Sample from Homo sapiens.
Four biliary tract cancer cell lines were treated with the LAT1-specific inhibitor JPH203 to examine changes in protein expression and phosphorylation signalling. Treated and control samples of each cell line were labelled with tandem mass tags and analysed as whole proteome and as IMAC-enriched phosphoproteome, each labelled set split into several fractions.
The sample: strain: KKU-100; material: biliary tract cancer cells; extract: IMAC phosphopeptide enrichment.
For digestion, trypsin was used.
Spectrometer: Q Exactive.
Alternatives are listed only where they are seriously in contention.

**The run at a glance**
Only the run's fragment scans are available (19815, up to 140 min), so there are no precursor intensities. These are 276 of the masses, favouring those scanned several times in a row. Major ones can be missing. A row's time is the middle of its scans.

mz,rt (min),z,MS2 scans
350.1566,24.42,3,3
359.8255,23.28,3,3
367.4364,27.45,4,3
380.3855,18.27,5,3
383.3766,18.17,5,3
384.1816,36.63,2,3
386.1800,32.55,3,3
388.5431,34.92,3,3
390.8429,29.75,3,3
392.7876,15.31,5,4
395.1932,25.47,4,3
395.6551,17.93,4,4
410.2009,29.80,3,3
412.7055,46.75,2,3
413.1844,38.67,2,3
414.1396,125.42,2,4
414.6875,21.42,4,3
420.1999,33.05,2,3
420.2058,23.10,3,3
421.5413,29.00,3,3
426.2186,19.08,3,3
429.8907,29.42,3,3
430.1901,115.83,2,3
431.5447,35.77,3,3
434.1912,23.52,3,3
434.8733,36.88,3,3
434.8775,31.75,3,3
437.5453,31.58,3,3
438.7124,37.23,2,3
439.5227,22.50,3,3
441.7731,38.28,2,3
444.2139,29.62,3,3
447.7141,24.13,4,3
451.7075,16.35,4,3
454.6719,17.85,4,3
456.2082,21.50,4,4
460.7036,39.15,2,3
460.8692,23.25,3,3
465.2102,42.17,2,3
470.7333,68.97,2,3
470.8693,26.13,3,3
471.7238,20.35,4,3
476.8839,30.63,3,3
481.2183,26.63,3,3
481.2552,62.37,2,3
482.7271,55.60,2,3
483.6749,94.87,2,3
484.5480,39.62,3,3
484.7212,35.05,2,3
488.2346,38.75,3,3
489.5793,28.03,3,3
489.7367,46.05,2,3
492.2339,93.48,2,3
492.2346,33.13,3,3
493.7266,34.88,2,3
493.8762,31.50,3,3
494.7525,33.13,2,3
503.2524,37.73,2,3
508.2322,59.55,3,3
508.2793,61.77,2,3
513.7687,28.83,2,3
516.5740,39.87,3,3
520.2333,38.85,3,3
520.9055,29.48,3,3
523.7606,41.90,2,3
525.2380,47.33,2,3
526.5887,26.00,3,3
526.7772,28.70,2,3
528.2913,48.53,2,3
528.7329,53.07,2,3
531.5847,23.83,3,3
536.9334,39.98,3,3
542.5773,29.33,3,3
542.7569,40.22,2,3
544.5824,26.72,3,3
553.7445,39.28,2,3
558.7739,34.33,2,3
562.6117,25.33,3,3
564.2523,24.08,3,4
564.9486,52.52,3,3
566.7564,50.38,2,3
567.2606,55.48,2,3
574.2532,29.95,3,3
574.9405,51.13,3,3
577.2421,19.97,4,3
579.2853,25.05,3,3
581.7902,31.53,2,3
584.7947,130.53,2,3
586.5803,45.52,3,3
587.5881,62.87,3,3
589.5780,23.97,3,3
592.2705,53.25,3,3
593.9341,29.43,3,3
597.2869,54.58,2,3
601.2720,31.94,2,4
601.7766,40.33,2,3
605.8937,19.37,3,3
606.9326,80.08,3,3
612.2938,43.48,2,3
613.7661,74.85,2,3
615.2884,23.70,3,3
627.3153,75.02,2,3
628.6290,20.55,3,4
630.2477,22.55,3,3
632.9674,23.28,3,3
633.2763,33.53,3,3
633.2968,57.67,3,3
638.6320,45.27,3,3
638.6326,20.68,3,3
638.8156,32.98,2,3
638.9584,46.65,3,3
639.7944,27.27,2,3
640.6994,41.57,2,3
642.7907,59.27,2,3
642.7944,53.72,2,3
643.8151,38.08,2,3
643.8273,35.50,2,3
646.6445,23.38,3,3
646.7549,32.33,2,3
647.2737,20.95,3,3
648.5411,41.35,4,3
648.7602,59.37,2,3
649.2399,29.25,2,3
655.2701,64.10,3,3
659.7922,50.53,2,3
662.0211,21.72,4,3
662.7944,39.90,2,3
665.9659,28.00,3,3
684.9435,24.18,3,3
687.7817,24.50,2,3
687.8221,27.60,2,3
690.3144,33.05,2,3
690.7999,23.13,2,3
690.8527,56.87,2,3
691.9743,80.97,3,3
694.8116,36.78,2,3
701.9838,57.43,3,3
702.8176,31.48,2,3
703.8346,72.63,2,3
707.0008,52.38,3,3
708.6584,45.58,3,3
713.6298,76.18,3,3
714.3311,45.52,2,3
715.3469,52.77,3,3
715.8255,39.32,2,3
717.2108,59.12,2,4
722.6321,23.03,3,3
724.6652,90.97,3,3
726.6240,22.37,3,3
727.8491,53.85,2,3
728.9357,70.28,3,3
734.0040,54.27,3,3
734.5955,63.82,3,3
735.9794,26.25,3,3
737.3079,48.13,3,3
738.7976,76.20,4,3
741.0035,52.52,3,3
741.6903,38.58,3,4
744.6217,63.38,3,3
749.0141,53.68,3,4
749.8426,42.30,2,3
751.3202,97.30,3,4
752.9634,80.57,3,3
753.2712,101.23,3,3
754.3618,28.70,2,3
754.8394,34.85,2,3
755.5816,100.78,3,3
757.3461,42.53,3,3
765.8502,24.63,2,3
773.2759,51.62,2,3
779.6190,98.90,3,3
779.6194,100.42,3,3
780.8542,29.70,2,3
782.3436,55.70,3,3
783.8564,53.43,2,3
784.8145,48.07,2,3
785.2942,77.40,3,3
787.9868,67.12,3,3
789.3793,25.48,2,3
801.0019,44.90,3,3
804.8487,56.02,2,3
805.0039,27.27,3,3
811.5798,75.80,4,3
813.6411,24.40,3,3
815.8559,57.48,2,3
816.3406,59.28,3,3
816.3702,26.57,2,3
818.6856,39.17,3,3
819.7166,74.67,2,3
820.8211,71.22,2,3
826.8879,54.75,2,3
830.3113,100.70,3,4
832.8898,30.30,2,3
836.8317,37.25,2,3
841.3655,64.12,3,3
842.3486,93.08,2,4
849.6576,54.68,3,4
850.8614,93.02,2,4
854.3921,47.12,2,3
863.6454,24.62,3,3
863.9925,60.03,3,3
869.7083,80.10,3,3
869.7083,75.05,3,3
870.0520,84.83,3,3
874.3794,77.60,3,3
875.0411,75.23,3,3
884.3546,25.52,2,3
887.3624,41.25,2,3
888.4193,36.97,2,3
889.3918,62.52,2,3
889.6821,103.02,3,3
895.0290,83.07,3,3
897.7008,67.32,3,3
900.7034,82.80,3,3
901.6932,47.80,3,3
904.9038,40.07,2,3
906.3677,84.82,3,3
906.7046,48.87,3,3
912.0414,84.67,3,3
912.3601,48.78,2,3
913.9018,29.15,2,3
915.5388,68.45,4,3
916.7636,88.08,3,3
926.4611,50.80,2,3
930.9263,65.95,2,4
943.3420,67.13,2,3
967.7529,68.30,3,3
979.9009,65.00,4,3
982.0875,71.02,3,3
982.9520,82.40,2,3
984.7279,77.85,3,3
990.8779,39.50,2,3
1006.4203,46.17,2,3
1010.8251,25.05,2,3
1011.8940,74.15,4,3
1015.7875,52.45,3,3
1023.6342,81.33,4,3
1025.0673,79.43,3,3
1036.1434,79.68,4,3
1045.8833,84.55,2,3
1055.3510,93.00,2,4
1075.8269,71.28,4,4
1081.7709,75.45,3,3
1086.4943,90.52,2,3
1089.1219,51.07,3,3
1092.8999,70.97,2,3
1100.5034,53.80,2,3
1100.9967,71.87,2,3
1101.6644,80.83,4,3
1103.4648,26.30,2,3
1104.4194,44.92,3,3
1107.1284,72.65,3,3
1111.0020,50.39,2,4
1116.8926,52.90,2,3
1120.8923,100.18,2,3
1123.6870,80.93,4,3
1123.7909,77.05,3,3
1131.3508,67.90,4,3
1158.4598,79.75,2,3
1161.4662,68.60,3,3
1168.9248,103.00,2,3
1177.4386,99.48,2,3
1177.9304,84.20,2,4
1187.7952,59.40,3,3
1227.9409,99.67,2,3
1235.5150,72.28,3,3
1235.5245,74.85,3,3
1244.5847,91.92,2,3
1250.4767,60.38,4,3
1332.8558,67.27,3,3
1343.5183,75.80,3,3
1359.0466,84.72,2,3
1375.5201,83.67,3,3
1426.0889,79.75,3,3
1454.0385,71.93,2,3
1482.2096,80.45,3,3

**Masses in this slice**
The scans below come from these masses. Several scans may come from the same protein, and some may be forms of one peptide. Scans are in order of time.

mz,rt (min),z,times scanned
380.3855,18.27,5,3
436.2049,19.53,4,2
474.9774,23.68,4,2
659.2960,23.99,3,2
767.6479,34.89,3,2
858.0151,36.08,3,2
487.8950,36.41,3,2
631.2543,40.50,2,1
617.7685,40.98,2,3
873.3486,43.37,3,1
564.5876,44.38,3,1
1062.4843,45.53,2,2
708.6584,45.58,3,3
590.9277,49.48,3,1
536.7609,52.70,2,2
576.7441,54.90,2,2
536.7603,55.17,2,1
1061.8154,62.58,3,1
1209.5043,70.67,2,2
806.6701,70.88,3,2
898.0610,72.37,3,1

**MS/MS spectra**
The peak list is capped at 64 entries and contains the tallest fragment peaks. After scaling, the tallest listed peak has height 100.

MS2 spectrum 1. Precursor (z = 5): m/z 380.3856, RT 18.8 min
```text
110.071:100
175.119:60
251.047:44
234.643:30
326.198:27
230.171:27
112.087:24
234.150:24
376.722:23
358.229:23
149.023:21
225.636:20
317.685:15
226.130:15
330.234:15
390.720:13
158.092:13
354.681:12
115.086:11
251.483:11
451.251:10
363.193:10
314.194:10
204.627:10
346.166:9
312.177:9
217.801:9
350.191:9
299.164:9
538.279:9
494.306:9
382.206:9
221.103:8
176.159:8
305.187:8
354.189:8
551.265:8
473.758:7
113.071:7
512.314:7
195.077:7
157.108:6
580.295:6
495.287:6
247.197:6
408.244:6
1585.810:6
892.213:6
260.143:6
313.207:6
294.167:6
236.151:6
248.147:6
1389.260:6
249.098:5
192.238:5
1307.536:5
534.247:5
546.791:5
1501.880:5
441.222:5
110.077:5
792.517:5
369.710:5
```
Ion assignments: 110.071 (imm. H); 112.087 (imm. R-NH3); 157.108 (y1-H2O); 158.092 (y1-NH3); 175.119 (y1); 217.801 (b3³⁺); 226.130 (y3-NH3²⁺); 230.171 (whole tag); 234.643 (y3²⁺); 248.147 (b2²⁺); 294.167 (int HR); 299.164 (y4²⁺); 313.207 (y2-H2O); 314.194 (y2-NH3); 317.685 (b3-NH3²⁺); 326.198 (b3²⁺); 330.234 (a1); 354.189 (y5-H2O²⁺); 354.681 (y5-NH3²⁺); 358.229 (b1); 363.193 (y5²⁺); 382.206 (b4-NH3²⁺); 390.720 (b4²⁺); 451.251 (y3-NH3); 473.758 (b6-H3PO4²⁺); 495.287 (b2); 538.279 (b7-H3PO4²⁺); 551.265 (int QEHR); 580.295 (y4-NH3)
Hits:
1. [+229.1629]-QHREPS[+79.9663]EQEHRR | 0.99
Protein: Smad nuclear-interacting protein 1 (SNIP1, Q8TAD8)

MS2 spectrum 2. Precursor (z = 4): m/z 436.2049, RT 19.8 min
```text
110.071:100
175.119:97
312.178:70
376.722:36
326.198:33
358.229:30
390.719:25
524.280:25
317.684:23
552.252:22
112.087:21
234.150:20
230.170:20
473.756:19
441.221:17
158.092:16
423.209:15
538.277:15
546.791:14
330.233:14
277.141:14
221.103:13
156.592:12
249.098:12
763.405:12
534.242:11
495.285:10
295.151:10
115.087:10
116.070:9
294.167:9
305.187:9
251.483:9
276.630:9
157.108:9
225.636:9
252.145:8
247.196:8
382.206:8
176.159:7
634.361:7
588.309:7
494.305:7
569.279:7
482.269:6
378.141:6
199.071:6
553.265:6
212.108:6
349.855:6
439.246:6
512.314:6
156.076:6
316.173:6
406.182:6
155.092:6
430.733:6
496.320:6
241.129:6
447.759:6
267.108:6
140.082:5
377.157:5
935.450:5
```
Against scan 1, this peptide measures about 156.10 Da lighter. Recurring here: that scan's b1, b2, b3²⁺, b4²⁺ and y1. Shifted by that mass, divided by the ion's charge: scan 1's y3²⁺ to 156.592 (y2²⁺ here).
Ion assignments: 110.071 (imm. H); 112.087 (imm. R-NH3); 156.592 (y2²⁺); 157.108 (y1-H2O); 158.092 (y1-NH3); 175.119 (y1); 212.108 (y3-H2O²⁺); 230.170 (whole tag); 249.098 (int EH-H2O); 267.108 (int EH); 276.630 (y4-NH3²⁺); 294.167 (y2-H2O); 295.151 (y2-NH3); 312.178 (y2); 317.684 (b3-NH3²⁺); 326.198 (b3²⁺); 330.233 (a1); 358.229 (b1); 382.206 (b4-NH3²⁺); 390.719 (b4²⁺); 423.209 (y3-H2O); 430.733 (b5-NH3²⁺); 439.246 (b5²⁺); 441.221 (y3); 473.756 (b6-H3PO4²⁺); 495.285 (b2); 538.277 (b7-H3PO4²⁺); 552.252 (y4-NH3); 569.279 (y4); 634.361 (b3-NH3); 763.405 (b4-NH3)
Hits:
1. [+229.1629]-QHREPS[+79.9663]EQEHR | 0.99
Protein: Smad nuclear-interacting protein 1 (SNIP1, Q8TAD8)

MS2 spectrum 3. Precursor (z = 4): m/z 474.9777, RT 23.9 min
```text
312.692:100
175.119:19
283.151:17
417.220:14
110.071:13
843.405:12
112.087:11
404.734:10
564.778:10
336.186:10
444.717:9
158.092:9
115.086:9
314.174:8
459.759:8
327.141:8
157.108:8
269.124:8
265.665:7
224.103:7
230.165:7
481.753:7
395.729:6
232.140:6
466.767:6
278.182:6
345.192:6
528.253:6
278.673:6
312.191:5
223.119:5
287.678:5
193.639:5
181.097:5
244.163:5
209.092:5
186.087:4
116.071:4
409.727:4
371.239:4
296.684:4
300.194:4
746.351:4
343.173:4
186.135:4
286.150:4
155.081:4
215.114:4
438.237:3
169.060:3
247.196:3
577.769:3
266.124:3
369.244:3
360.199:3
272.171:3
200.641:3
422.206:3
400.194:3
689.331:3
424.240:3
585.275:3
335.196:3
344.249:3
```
Ion assignments: 112.087 (imm. R-NH3); 157.108 (y1-H2O); 158.092 (y1-NH3); 175.119 (y1); 193.639 (b1²⁺); 215.114 (y2-NH3); 232.140 (y2); 244.163 (b2²⁺); 278.673 (b3-H3PO4²⁺); 336.186 (b4-H3PO4²⁺); 343.173 (y3-NH3); 360.199 (y3); 400.194 (y4-NH3); 417.220 (y4); 422.206 (y9²⁺); 528.253 (y5-NH3); 564.778 (y11²⁺); 585.275 (y6-NH3); 689.331 (y7); 746.351 (y8); 843.405 (y9)
Hits:
1. [+229.1629]-RTS[+79.9663]N[+0.9840]ERPGSGQGQGR | 0.90
Protein: Smad nuclear-interacting protein 1 (SNIP1, Q8TAD8)

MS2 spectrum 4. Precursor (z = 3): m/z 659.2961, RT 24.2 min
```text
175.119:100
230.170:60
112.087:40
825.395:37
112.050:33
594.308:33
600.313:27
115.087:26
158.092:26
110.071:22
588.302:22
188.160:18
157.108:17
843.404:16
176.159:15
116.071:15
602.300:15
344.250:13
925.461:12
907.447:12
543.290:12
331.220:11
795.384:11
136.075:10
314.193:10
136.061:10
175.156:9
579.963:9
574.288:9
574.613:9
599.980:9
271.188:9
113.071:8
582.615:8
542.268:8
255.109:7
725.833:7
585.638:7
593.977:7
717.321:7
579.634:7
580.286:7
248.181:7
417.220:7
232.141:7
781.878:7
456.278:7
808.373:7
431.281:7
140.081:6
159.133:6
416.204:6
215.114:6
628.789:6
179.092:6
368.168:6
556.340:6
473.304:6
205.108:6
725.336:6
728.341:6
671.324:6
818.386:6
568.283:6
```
Ion assignments: 112.087 (imm. R-NH3); 157.108 (y1-H2O); 158.092 (y1-NH3); 175.119 (y1); 215.114 (y2-NH3); 230.170 (whole tag); 232.141 (y2); 417.220 (y4); 556.340 (b3-H3PO4); 602.300 (y6); 671.324 (y7-H3PO4); 728.341 (y8-H3PO4); 825.395 (y9-H3PO4)
Hits:
1. [+229.1629]-RTS[+79.9663]NERPGS[+79.9663]GQGQGR | 0.50
2. [+229.1629]-RT[+79.9663]SNERPGS[+79.9663]GQGQGR | 0.50
Protein: Smad nuclear-interacting protein 1 (SNIP1, Q8TAD8)

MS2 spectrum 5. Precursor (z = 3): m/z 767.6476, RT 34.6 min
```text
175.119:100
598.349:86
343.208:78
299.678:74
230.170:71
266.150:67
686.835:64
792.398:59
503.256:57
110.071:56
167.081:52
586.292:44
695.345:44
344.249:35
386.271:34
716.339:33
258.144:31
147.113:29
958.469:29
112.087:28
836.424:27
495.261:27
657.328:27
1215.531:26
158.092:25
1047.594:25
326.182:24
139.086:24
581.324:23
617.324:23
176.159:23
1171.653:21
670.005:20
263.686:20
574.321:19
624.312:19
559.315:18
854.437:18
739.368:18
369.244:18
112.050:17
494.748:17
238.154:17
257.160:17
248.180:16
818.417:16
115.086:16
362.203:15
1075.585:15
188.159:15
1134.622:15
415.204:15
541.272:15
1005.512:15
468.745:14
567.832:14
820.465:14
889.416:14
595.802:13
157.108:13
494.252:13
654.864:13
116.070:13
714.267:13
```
Ion assignments: 110.071 (imm. H); 112.087 (imm. R-NH3); 157.108 (y1-H2O); 158.092 (y1-NH3); 175.119 (y1); 230.170 (whole tag); 299.678 (b3²⁺); 326.182 (y3-NH3); 343.208 (y3); 386.271 (b1); 468.745 (b7²⁺); 503.256 (b8-H3PO4²⁺); 541.272 (y5-H3PO4); 581.324 (b3-NH3); 598.349 (b3); 739.368 (y7-H3PO4); 836.424 (y8-H3PO4); 1005.512 (b8-H3PO4)
Hits:
1. [+229.1629]-RPDHSGGS[+79.9663]PS[+79.9663]PPTS[+79.9663]EPAR | 0.85
2. [+229.1629]-RPDHSGGS[+79.9663]PS[+79.9663]PPT[+79.9663]SEPAR | 0.05
Protein: Smad nuclear-interacting protein 1 (SNIP1, Q8TAD8)

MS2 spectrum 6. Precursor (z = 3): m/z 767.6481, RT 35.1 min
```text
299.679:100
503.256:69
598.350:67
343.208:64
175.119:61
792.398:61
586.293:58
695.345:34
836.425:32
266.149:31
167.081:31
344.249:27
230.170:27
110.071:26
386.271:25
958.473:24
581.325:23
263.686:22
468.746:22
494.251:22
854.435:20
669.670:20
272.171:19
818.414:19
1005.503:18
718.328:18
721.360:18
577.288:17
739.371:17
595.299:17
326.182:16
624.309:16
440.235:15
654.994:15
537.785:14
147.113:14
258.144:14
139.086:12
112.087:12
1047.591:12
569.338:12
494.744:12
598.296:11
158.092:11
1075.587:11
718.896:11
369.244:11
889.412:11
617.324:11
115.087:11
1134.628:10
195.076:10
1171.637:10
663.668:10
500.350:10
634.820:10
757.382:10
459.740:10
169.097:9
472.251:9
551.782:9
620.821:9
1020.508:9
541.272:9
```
The same precursor as scan 5. Shared peaks include scan 5's b1, b3, b3²⁺, b7²⁺, y1 and y3.
Ion assignments: 110.071 (imm. H); 112.087 (imm. R-NH3); 158.092 (y1-NH3); 169.097 (int PA); 175.119 (y1); 230.170 (whole tag); 299.679 (b3²⁺); 326.182 (y3-NH3); 343.208 (y3); 386.271 (b1); 440.235 (b6²⁺); 459.740 (b7-H2O²⁺); 468.746 (b7²⁺); 472.251 (y4); 503.256 (b8-H3PO4²⁺); 541.272 (y5-H3PO4); 551.782 (b9-H3PO4²⁺); 581.325 (b3-NH3); 598.350 (b3); 739.371 (y7-H3PO4); 836.425 (y8-H3PO4); 1005.503 (b8-H3PO4)
Hits:
1. [+229.1629]-RPDHSGGS[+79.9663]PS[+79.9663]PPTS[+79.9663]EPAR | 0.90
2. [+229.1629]-RPDHSGGS[+79.9663]PS[+79.9663]PPT[+79.9663]SEPAR | 0.10
Protein: Smad nuclear-interacting protein 1 (SNIP1, Q8TAD8)

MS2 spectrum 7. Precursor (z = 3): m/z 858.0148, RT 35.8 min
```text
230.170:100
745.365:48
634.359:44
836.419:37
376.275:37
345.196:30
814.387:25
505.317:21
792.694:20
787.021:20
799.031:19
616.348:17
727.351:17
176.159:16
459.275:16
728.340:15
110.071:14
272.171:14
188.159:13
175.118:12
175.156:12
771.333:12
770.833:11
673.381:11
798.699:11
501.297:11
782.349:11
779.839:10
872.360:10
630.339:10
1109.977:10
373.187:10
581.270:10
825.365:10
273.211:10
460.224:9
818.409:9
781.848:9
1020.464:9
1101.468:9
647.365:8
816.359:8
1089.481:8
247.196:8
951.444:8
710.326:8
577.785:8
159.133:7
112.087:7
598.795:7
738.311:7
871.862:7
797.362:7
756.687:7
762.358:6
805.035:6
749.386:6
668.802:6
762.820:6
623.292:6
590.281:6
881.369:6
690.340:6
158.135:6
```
Ion assignments: 112.087 (imm. R-NH3); 230.170 (whole tag); 345.196 (b1); 373.187 (b4²⁺); 376.275 (y1); 501.297 (b2); 505.317 (y2); 598.795 (b8-H3PO4²⁺); 616.348 (y3-H2O); 630.339 (b3); 634.359 (y3); 668.802 (y9-H3PO4²⁺); 727.351 (b4-H2O); 728.340 (b4-NH3); 745.365 (b4); 749.386 (y4); 779.839 (b11-H3PO4²⁺); 781.848 (y11-H3PO4²⁺); 782.349 (y11-H3PO4²⁺ isotope); 814.387 (b5-H3PO4); 818.409 (y5-H3PO4); 1020.464 (y7-H3PO4)
Hits:
1. [+229.1629]-DREDS[+79.9663]PERC[+57.0215]SDS[+79.9663]DEEK[+229.1629] | 0.60
2. [+229.1629]-DREDS[+79.9663]PERC[+57.0215]S[+79.9663]DSDEEK[+229.1629] | 0.40
Protein: Clathrin interactor 1 (CLINT1, Q14677)

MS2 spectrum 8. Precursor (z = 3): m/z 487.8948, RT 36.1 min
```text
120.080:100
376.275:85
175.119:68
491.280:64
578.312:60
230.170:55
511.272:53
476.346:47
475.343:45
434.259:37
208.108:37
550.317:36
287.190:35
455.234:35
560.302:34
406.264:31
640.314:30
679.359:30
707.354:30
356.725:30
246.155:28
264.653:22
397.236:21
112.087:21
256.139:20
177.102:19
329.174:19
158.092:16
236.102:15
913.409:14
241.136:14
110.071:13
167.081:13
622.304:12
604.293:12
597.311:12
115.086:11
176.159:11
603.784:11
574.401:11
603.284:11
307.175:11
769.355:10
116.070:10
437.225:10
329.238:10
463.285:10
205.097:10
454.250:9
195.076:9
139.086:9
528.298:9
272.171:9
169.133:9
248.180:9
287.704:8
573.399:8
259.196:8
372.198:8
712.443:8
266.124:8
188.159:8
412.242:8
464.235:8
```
Ion assignments: 112.087 (imm. R-NH3); 120.080 (imm. F); 158.092 (y1-NH3); 175.119 (y1); 177.102 (int FG-CO); 205.097 (int FG); 230.170 (whole tag); 246.155 (y2); 259.196 (a1); 264.653 (y5-H3PO4²⁺); 287.190 (b1); 329.174 (y6-H3PO4²⁺); 406.264 (a2); 434.259 (b2); 455.234 (p-H3PO4³⁺); 463.285 (a3); 491.280 (b3); 528.298 (y5-H3PO4); 550.317 (a4); 560.302 (b4-H2O); 578.312 (b4); 679.359 (a5); 707.354 (b5)
Hits:
1. [+229.1629]-GFGSEEGS[+79.9663]RAR | 0.99
Protein: RNA-binding protein 8A (RBM8A, Q9Y5S9)

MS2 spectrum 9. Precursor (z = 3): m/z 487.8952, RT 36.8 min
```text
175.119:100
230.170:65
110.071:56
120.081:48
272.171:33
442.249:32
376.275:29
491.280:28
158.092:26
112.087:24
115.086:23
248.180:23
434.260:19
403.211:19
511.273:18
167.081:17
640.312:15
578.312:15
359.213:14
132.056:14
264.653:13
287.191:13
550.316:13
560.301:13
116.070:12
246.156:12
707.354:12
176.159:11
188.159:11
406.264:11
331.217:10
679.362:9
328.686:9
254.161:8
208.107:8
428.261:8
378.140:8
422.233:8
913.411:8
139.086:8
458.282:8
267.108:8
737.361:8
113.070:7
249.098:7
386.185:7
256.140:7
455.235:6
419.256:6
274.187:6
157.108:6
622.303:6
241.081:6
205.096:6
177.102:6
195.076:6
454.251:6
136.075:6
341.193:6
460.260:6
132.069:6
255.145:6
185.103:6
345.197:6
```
Same precursor as scan 8. Shared peaks include scan 8's b1, b2, b3, b4, b5, y1 and y2.
Ion assignments: 112.087 (imm. R-NH3); 120.081 (imm. F); 157.108 (y1-H2O); 158.092 (y1-NH3); 175.119 (y1); 230.170 (whole tag); 246.156 (y2); 264.653 (y5-H3PO4²⁺); 287.191 (b1); 406.264 (a2); 434.260 (b2); 455.235 (p-H3PO4³⁺); 491.280 (b3); 550.316 (a4); 560.301 (b4-H2O); 578.312 (b4); 679.362 (a5); 707.354 (b5)
Hits:
1. [+229.1629]-GFGSEEGS[+79.9663]RAR | 0.99
Protein: RNA-binding protein 8A (RBM8A, Q9Y5S9)

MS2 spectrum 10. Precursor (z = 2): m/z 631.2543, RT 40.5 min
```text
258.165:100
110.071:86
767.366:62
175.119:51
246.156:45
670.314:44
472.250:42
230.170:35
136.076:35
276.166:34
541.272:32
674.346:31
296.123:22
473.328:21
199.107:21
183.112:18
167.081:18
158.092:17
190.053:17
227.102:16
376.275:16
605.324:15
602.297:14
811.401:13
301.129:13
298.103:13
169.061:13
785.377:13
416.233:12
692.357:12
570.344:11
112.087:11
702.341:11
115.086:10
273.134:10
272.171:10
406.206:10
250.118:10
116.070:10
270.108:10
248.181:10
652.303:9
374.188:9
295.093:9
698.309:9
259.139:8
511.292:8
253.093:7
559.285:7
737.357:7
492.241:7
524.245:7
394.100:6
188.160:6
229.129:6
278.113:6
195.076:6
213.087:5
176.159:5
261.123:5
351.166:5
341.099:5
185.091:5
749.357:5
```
Ion assignments: 110.071 (imm. H); 112.087 (imm. R-NH3); 136.076 (imm. Y); 158.092 (y1-NH3); 175.119 (y1); 190.053 (b1); 259.139 (y2-NH3); 276.166 (y2); 406.206 (y7-H3PO4²⁺); 492.241 (y4); 605.324 (y5); 674.346 (y6-H3PO4); 811.401 (y7-H3PO4)
Hits:
1. [+42.0106]-M[+15.9949]YHS[+79.9663]LSETR | 0.85
Protein: TBC1 domain family member 5 (TBC1D5, Q92609)

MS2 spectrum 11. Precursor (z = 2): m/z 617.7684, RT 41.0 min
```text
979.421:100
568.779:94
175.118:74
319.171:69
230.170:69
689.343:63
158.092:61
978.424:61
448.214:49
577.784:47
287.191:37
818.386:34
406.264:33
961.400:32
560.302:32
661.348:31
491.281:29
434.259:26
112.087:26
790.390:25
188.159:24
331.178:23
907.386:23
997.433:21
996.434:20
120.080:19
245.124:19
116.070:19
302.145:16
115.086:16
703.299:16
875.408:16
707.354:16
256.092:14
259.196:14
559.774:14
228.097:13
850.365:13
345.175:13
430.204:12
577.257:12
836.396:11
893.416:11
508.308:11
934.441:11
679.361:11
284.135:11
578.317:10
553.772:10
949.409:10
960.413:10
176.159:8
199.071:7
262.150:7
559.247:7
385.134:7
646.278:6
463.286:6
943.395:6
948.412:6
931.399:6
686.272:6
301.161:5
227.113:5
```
Against scan 8, this peptide measures about 227.14 Da lighter. Recurring here: that scan's b1, b2, b3 and y1.
Ion assignments: 112.087 (imm. R-NH3); 120.080 (imm. F); 158.092 (y1-NH3); 175.118 (y1); 230.170 (whole tag); 245.124 (y2-NH3); 259.196 (a1); 262.150 (y2); 287.191 (b1); 301.161 (y3-H2O); 302.145 (y3-NH3); 319.171 (y3); 406.264 (a2); 430.204 (y4-H2O); 434.259 (b2); 448.214 (y4); 463.286 (a3); 491.281 (b3); 559.247 (y5-H2O); 560.302 (b4-H3PO4); 568.779 (p-H3PO4²⁺); 577.257 (y5); 646.278 (y6-H3PO4); 689.343 (b5-H3PO4); 703.299 (y7-H3PO4); 818.386 (b6-H3PO4); 850.365 (y8-H3PO4); 875.408 (b7-H3PO4)
Hits:
1. [+229.1629]-GFGS[+79.9663]EEGSR | 0.99
Protein: RNA-binding protein 8A (RBM8A, Q9Y5S9)

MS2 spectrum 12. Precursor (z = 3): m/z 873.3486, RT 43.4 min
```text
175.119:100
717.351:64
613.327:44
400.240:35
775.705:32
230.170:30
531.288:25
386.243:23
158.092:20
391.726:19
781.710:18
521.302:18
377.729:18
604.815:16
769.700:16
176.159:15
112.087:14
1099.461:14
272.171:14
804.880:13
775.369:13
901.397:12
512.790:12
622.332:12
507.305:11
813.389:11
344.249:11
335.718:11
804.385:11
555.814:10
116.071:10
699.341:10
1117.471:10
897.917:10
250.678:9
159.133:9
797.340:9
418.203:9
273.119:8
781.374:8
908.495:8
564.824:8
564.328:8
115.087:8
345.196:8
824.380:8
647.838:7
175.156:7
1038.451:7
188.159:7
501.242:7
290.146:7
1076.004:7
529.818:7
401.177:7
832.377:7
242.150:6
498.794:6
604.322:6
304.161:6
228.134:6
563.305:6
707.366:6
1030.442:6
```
Ion assignments: 112.087 (imm. R-NH3); 158.092 (y1-NH3); 175.119 (y1); 230.170 (whole tag); 242.150 (int LQ); 273.119 (y2-NH3); 290.146 (y2); 335.718 (b3²⁺); 391.726 (b4-NH3²⁺); 400.240 (b4²⁺); 401.177 (y3-NH3); 418.203 (y3); 512.790 (b6-NH3²⁺); 521.302 (b6²⁺); 531.288 (y4); 555.814 (b7-H3PO4²⁺); 613.327 (b8-H3PO4²⁺); 699.341 (y6-H2O); 717.351 (y6); 832.377 (y7); 901.397 (y8-H3PO4); 1030.442 (y9-H3PO4)
Hits:
1. [+229.1629]-RRQEIES[+79.9663]DS[+79.9663]ES[+79.9663]DGELQDR | 0.98
Protein: Histone-lysine N-methyltransferase SETD2 (SETD2, Q9BYW2)

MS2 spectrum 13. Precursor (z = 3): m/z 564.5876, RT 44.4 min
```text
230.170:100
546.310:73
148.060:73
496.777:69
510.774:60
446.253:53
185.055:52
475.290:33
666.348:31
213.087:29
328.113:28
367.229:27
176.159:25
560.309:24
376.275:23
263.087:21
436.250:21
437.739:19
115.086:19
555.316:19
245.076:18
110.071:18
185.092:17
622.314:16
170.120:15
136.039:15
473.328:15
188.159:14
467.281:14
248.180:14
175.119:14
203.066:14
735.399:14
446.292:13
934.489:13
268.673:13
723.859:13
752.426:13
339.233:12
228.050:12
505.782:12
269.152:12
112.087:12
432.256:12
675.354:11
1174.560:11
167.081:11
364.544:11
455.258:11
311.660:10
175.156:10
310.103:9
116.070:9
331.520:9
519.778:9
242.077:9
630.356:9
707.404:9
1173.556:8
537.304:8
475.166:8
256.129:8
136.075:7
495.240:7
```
Ion assignments: 110.071 (imm. H); 112.087 (imm. R-NH3); 148.060 (y1); 230.170 (whole tag); 245.076 (y2-H2O); 263.087 (y2); 311.660 (b4-H3PO4²⁺); 328.113 (int PDD); 339.233 (a1); 367.229 (b1); 436.250 (b2-H3PO4); 446.253 (b6-H3PO4²⁺); 475.166 (y4); 495.240 (b6²⁺); 510.774 (b7-H3PO4²⁺); 560.309 (b8-H3PO4²⁺); 622.314 (b4-H3PO4); 666.348 (b10-H3PO4²⁺); 723.859 (b11-H3PO4²⁺); 735.399 (b5-H3PO4)
Hits:
1. [+229.1629]-HS[+79.9663]EGLREVPDDE | 0.99
Protein: MTOR-associated protein MEAK7 (MEAK7, Q6P9B6)

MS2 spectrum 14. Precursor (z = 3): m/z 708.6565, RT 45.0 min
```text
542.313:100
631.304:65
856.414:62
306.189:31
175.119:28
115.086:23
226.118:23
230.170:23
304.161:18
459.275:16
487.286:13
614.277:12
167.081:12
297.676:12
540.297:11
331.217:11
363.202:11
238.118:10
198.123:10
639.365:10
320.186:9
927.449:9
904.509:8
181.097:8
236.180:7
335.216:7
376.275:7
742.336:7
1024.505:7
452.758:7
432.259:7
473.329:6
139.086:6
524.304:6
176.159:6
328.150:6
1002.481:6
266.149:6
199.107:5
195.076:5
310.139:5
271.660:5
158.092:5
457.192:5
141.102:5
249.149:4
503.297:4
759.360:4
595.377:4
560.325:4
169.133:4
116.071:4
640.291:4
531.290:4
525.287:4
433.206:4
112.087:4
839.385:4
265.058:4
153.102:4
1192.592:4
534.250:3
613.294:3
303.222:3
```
Ion assignments: 112.087 (imm. R-NH3); 158.092 (y1-NH3); 175.119 (y1); 181.097 (int PT-H2O); 198.123 (int PQ-CO); 199.107 (int PT); 226.118 (int PQ); 230.170 (whole tag); 265.058 (int S[+79.9663]P); 266.149 (int PAP); 303.222 (a1); 304.161 (y2); 310.139 (int PTE-H2O); 328.150 (int PTE); 331.217 (b1); 433.206 (y3); 457.192 (int PTEE); 459.275 (b2); 534.250 (y4); 542.313 (b3-H3PO4); 613.294 (y5-H2O); 614.277 (y5-NH3); 631.304 (y5); 639.365 (b4-H3PO4); 640.291 (b3); 742.336 (y6-NH3); 759.360 (y6); 839.385 (y7-NH3); 856.414 (y7); 927.449 (y8); 1002.481 (b7-H3PO4); 1024.505 (y9); 1192.592 (y11-H3PO4)
Hits:
1. [+229.1629]-TQT[+79.9663]PPVS[+79.9663]PAPQPTEER | 0.99
Protein: Src substrate cortactin (CTTN, Q14247)

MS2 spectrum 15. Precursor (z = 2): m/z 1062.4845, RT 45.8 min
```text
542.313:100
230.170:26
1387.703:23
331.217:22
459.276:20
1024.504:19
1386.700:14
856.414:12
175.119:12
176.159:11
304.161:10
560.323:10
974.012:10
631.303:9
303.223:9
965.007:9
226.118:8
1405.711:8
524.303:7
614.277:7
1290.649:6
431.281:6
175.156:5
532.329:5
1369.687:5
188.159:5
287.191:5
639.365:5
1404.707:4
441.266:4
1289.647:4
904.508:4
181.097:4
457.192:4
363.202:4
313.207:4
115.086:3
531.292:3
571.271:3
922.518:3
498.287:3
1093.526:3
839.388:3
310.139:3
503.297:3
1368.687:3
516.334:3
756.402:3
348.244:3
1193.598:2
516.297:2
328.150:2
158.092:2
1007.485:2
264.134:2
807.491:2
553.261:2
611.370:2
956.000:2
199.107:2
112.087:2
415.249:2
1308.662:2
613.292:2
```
Same neutral mass as scan 14, at another charge. Shared peaks include scan 14's b1, b2, y1, y2, y5, y7 and y9.
Ion assignments: 112.087 (imm. R-NH3); 158.092 (y1-NH3); 175.119 (y1); 181.097 (int PT-H2O); 199.107 (int PT); 226.118 (int PQ); 230.170 (whole tag); 303.223 (a1); 304.161 (y2); 310.139 (int PTE-H2O); 328.150 (int PTE); 331.217 (b1); 431.281 (a2); 441.266 (b2-H2O); 457.192 (int PTEE); 459.276 (b2); 542.313 (b3-H3PO4); 553.261 (int PQPTE); 613.292 (y5-H2O); 614.277 (y5-NH3); 631.303 (y5); 639.365 (b4-H3PO4); 839.388 (y7-NH3); 856.414 (y7); 1007.485 (y9-NH3); 1024.504 (y9); 1093.526 (y10-H3PO4); 1289.647 (y12-H3PO4); 1290.649 (y12-H3PO4 isotope); 1386.700 (y13-H3PO4); 1387.703 (y13-H3PO4 isotope)
Hits:
1. [+229.1629]-TQT[+79.9663]PPVS[+79.9663]PAPQPTEER | 0.99
Protein: Src substrate cortactin (CTTN, Q14247)

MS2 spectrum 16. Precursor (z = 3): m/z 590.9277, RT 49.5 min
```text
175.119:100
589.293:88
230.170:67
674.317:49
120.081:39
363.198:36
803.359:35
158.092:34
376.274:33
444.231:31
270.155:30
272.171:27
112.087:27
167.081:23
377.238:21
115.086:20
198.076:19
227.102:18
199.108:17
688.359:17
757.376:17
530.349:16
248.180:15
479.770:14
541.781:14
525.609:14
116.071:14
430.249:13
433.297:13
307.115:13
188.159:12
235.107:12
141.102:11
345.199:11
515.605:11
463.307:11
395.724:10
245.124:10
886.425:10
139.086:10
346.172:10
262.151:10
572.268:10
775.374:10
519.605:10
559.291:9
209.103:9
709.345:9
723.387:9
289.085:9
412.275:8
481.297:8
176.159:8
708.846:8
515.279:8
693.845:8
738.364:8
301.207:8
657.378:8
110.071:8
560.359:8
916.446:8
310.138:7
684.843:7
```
Ion assignments: 112.087 (imm. R-NH3); 120.081 (imm. F); 158.092 (y1-NH3); 175.119 (y1); 230.170 (whole tag); 245.124 (y2-NH3); 262.151 (y2); 345.199 (b4-H3PO4²⁺); 346.172 (y3-NH3); 363.198 (y3); 377.238 (b1); 572.268 (y5-NH3); 589.293 (y5); 688.359 (y6); 757.376 (y7-H3PO4); 886.425 (y8-H3PO4)
Hits:
1. [+229.1629]-FS[+79.9663]SRES[+79.9663]VPETSR | 0.50
2. [+229.1629]-FSS[+79.9663]RES[+79.9663]VPETSR | 0.45
Protein: Solute carrier family 12 member 6 (SLC12A6, Q9UHW9)

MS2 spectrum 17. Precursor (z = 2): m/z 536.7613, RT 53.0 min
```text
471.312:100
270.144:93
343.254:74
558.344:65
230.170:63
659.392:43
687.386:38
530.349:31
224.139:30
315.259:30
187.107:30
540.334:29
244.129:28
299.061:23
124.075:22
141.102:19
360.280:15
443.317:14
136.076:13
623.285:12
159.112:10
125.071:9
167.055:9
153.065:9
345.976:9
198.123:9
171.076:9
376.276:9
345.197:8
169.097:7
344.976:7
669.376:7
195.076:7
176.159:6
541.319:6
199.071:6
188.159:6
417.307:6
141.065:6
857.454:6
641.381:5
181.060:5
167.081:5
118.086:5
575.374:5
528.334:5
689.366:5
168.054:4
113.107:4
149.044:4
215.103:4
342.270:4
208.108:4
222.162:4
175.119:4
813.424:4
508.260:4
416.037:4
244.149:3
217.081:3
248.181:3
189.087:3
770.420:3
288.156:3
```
Ion assignments: 118.086 (y1); 187.107 (y2-H3PO4); 189.087 (int SE-CO); 199.071 (int SE-H2O); 217.081 (int SE); 230.170 (whole tag); 288.156 (y3-H3PO4); 315.259 (a1); 343.254 (b1); 443.317 (a2); 471.312 (b2); 530.349 (a3); 540.334 (b3-H2O); 541.319 (b3-NH3); 558.344 (b3); 659.392 (a4); 669.376 (b4-H2O); 687.386 (b4); 770.420 (b5-H2O); 857.454 (b6-H3PO4)
Hits:
1. [+229.1629]-LQSETS[+79.9663]V | 0.90
2. [+229.1629]-LQSET[+79.9663]SV | 0.10
Protein: Vang-like protein 1 (VANGL1, Q8TAA9) (or a close relative)

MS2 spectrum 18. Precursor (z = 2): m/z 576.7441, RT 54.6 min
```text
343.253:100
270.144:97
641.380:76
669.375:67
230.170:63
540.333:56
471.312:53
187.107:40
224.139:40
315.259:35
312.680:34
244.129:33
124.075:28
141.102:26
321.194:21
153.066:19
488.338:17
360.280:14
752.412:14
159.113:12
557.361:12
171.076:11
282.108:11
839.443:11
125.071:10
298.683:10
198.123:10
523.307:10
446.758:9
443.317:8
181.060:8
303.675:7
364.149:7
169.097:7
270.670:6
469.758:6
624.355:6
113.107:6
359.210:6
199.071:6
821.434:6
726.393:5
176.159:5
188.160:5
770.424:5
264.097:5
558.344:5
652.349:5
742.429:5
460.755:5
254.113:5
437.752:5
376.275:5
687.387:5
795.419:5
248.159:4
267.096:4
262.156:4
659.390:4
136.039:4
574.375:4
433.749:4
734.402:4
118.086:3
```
Against scan 17, this peptide measures about 79.97 Da heavier. Shared peaks include that scan's b1, b2, b3, b4 and y1.
Ion assignments: 118.086 (y1); 187.107 (y2-H3PO4); 230.170 (whole tag); 315.259 (a1); 343.253 (b1); 443.317 (a2); 471.312 (b2); 540.333 (b3-H2O); 558.344 (b3); 659.390 (a4); 669.375 (b4-H2O); 687.387 (b4); 770.424 (b5-H3PO4)
Hits:
1. [+229.1629]-LQSET[+79.9663]S[+79.9663]V | 0.90
2. [+229.1629]-LQS[+79.9663]ETS[+79.9663]V | 0.10
Protein: Vang-like protein 1 (VANGL1, Q8TAA9) (or a close relative)

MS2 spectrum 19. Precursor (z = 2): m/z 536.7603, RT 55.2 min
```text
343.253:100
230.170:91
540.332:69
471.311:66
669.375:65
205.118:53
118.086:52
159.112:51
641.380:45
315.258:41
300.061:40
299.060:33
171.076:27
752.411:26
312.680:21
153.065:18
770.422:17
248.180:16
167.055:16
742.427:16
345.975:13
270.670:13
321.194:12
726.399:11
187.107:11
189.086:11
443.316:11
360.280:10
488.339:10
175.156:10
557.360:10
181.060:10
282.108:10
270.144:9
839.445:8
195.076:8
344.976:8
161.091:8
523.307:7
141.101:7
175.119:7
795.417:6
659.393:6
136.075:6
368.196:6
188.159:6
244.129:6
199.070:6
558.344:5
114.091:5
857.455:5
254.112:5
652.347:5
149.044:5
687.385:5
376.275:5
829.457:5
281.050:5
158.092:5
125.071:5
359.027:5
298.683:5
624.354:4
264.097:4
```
The same precursor as scan 17, but 2 min later. A modification may sit on another residue here, which would move the fragments between the two sites. Recurring here: that scan's b1, b2, b3, b4 and y1.
Ion assignments: 118.086 (y1); 187.107 (y2-H2O); 205.118 (y2); 230.170 (whole tag); 315.258 (a1); 343.253 (b1); 443.316 (a2); 471.311 (b2); 540.332 (b3-H2O); 558.344 (b3); 659.393 (a4); 669.375 (b4-H2O); 687.385 (b4); 770.422 (b5-H3PO4); 857.455 (b6-H3PO4)
Hits:
1. [+229.1629]-LQSET[+79.9663]SV | 0.85
2. [+229.1629]-LQS[+79.9663]ETSV | 0.10
Protein: Vang-like protein 1 (VANGL1, Q8TAA9) (or a close relative)

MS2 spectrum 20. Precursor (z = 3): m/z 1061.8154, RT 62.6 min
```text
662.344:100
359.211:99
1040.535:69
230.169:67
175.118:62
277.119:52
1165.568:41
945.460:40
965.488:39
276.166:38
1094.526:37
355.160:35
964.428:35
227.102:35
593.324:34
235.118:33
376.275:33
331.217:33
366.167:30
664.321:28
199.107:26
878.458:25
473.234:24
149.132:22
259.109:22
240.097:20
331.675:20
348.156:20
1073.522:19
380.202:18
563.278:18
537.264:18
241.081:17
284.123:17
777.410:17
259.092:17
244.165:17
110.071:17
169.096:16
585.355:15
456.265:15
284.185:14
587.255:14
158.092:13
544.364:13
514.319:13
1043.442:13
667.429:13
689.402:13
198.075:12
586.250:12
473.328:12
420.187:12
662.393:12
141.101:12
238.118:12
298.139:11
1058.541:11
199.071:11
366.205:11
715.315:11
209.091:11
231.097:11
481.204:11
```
Ion assignments: 158.092 (y1-NH3); 175.118 (y1); 230.169 (whole tag); 945.460 (b6-H2O); 964.428 (y8); 1073.522 (b7-H2O)
Hits:
1. [+229.1629]-YQQNAEQYGGTRDYWQGNGYWDPR selected as M+2 | 0.40
2. [+229.1629]-PGMFC[+57.0215]AGYM[+15.9949]EGIYDAC[+57.0215]RGDSGGPLVTR selected as M+1 | 0.10
3. [+229.1629]-YQQN[+0.9840]AEQYGGTRDYWQGNGYWDPR selected as M+1 | 0.05
Protein: Histone-lysine N-methyltransferase SETD2 (SETD2, Q9BYW2), if the peptide is right

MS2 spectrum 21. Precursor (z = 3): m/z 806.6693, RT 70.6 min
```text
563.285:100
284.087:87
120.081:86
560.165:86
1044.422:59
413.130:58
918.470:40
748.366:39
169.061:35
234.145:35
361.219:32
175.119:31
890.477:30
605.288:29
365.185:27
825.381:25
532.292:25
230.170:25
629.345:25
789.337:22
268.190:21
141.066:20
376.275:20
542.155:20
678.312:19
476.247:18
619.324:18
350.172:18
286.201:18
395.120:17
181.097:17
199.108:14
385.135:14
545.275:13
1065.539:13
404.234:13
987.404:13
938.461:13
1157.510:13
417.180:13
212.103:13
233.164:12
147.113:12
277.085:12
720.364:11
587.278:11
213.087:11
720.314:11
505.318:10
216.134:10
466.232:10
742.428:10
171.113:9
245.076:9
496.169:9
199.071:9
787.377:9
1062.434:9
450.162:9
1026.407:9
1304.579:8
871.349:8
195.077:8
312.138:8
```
Ion assignments: 120.081 (imm. F); 175.119 (y1); 230.170 (whole tag); 361.219 (y3); 404.234 (b2); 476.247 (y4); 532.292 (b3); 587.278 (y5-H2O); 605.288 (y5); 619.324 (b4); 720.314 (y6); 748.366 (b5); 787.377 (b6-H2O); 789.337 (y7-H3PO4); 890.477 (a7); 918.470 (b7); 1065.539 (b8)
Hits:
1. [+229.1629]-SSQSEGIFLGS[+79.9663]ES[+79.9663]DEDSVR | 0.99
Protein: Histone-lysine N-methyltransferase SETD2 (SETD2, Q9BYW2)

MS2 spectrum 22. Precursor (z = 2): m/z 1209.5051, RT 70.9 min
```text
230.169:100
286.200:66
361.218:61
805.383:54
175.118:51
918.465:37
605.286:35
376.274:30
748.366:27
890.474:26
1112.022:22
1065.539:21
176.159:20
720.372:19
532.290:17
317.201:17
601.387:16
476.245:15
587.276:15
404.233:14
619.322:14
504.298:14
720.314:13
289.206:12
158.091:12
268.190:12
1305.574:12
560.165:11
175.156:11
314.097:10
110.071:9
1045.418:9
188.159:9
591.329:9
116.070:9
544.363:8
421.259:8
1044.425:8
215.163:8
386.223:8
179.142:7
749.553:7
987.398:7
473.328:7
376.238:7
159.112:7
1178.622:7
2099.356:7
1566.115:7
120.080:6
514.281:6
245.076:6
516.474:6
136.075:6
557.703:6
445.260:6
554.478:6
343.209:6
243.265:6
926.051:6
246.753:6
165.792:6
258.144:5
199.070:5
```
Same neutral mass as scan 21, at another charge and at about the same time. The peaks in common include that scan's b5, b7, b8, y1, y3, y4, y5 and y6.
Ion assignments: 120.080 (imm. F); 158.091 (y1-NH3); 175.118 (y1); 230.169 (whole tag); 245.076 (int DE); 289.206 (a1); 317.201 (b1); 343.209 (y3-H2O); 361.218 (y3); 376.238 (a2); 386.223 (b2-H2O); 404.233 (b2); 476.245 (y4); 504.298 (a3); 514.281 (b3-H2O); 532.290 (b3); 587.276 (y5-H2O); 591.329 (a4); 605.286 (y5); 619.322 (b4); 720.314 (y6); 720.372 (a5); 748.366 (b5); 805.383 (b6); 890.474 (a7); 918.465 (b7); 1065.539 (b8); 1178.622 (b9)
Hits:
1. [+229.1629]-SSQSEGIFLGS[+79.9663]ES[+79.9663]DEDSVR | 0.99
Protein: Histone-lysine N-methyltransferase SETD2 (SETD2, Q9BYW2)

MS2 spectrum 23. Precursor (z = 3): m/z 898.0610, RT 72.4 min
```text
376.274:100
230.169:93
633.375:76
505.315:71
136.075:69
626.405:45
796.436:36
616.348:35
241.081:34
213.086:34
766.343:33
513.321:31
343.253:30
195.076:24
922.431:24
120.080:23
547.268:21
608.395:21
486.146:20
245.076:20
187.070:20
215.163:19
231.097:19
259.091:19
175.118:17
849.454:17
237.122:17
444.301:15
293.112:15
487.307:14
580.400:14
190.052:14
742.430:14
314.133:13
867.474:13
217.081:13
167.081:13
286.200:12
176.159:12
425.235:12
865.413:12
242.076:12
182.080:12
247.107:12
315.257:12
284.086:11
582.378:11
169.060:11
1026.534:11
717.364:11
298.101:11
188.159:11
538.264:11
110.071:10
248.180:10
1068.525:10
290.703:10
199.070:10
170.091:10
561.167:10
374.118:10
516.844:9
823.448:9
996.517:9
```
Ion assignments: 136.075 (imm. Y); 230.169 (whole tag); 315.257 (a1); 343.253 (b1); 374.118 (int EDE); 376.274 (y1); 444.301 (b2); 487.307 (y2-H2O); 505.315 (y2); 513.321 (b3-H3PO4); 616.348 (y3-NH3); 626.405 (b4-H3PO4); 633.375 (y3); 796.436 (y4); 1026.534 (y6)
Hits:
1. [+229.1629]-LTS[+79.9663]IGS[+79.9663]DEDEETETYQEK[+229.1629] | 0.80
2. [+229.1629]-LTS[+79.9663]IGSDEDEET[+79.9663]ETYQEK[+229.1629] | 0.10
Protein: Solute carrier family 12 member 6 (SLC12A6, Q9UHW9)

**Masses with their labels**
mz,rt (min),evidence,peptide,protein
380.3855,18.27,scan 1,[+229.1629]-QHREPS[+79.9663]EQEHRR,SNIP1
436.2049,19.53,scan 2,[+229.1629]-QHREPS[+79.9663]EQEHR,SNIP1
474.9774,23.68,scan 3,[+229.1629]-RTS[+79.9663]N[+0.9840]ERPGSGQGQGR,SNIP1
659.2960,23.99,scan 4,[+229.1629]-RTS[+79.9663]NERPGS[+79.9663]GQGQGR (site uncertain),SNIP1
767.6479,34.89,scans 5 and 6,[+229.1629]-RPDHSGGS[+79.9663]PS[+79.9663]PPTS[+79.9663]EPAR (site uncertain),SNIP1
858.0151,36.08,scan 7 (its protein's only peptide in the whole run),[+229.1629]-DREDS[+79.9663]PERC[+57.0215]SDS[+79.9663]DEEK[+229.1629] (site uncertain),CLINT1 (rests on one peptide)
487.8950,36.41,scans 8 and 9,[+229.1629]-GFGSEEGS[+79.9663]RAR,RBM8A
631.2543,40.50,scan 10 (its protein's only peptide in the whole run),[+42.0106]-M[+15.9949]YHS[+79.9663]LSETR,TBC1D5 (rests on one peptide)
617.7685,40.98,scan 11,[+229.1629]-GFGS[+79.9663]EEGSR,RBM8A
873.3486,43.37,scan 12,[+229.1629]-RRQEIES[+79.9663]DS[+79.9663]ES[+79.9663]DGELQDR,SETD2
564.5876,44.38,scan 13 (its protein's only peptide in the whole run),[+229.1629]-HS[+79.9663]EGLREVPDDE,MEAK7 (rests on one peptide)
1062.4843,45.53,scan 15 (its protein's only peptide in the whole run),[+229.1629]-TQT[+79.9663]PPVS[+79.9663]PAPQPTEER,CTTN (rests on one peptide)
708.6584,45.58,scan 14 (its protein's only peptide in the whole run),[+229.1629]-TQT[+79.9663]PPVS[+79.9663]PAPQPTEER,CTTN (rests on one peptide)
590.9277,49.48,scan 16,[+229.1629]-FS[+79.9663]SRES[+79.9663]VPETSR (site uncertain),SLC12A6
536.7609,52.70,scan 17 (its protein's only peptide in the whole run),[+229.1629]-LQSETS[+79.9663]V (site uncertain),VANGL1 (or a close relative) (rests on one peptide)
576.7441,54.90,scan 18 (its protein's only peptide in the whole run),[+229.1629]-LQSET[+79.9663]S[+79.9663]V (site uncertain),VANGL1 (or a close relative) (rests on one peptide)
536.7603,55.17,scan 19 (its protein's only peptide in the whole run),[+229.1629]-LQSET[+79.9663]SV (site uncertain),VANGL1 (or a close relative) (rests on one peptide)
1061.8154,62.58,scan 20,[+229.1629]-YQQNAEQYGGTRDYWQGNGYWDPR selected as M+2 (only a guess),"SETD2, if the peptide is right"
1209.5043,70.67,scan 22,[+229.1629]-SSQSEGIFLGS[+79.9663]ES[+79.9663]DEDSVR,SETD2
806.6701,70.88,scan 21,[+229.1629]-SSQSEGIFLGS[+79.9663]ES[+79.9663]DEDSVR,SETD2
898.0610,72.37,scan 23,[+229.1629]-LTS[+79.9663]IGS[+79.9663]DEDEETETYQEK[+229.1629] (site uncertain),SLC12A6

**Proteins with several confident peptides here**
- Scans 1, 2, 3, 4, 5 and 6: 4 peptides of Smad nuclear-interacting protein 1 (SNIP1, Q8TAD8). These scans cover residues 45-62, 123-134 and 151-165 of its 396 residues.
- Scans 8, 9 and 11: 2 peptides of RNA-binding protein 8A (RBM8A, Q9Y5S9). These scans cover residues 39-49 of its 174 residues.
- Scans 12, 21 and 22: 2 peptides of Histone-lysine N-methyltransferase SETD2 (SETD2, Q9BYW2). These scans cover residues 311-329 and 1407-1424 of its 2564 residues. Scan 20 may belong here too.
- Scans 16 and 23: 2 peptides of Solute carrier family 12 member 6 (SLC12A6, Q9UHW9). These scans cover residues 45-56 and 1027-1044 of its 1150 residues.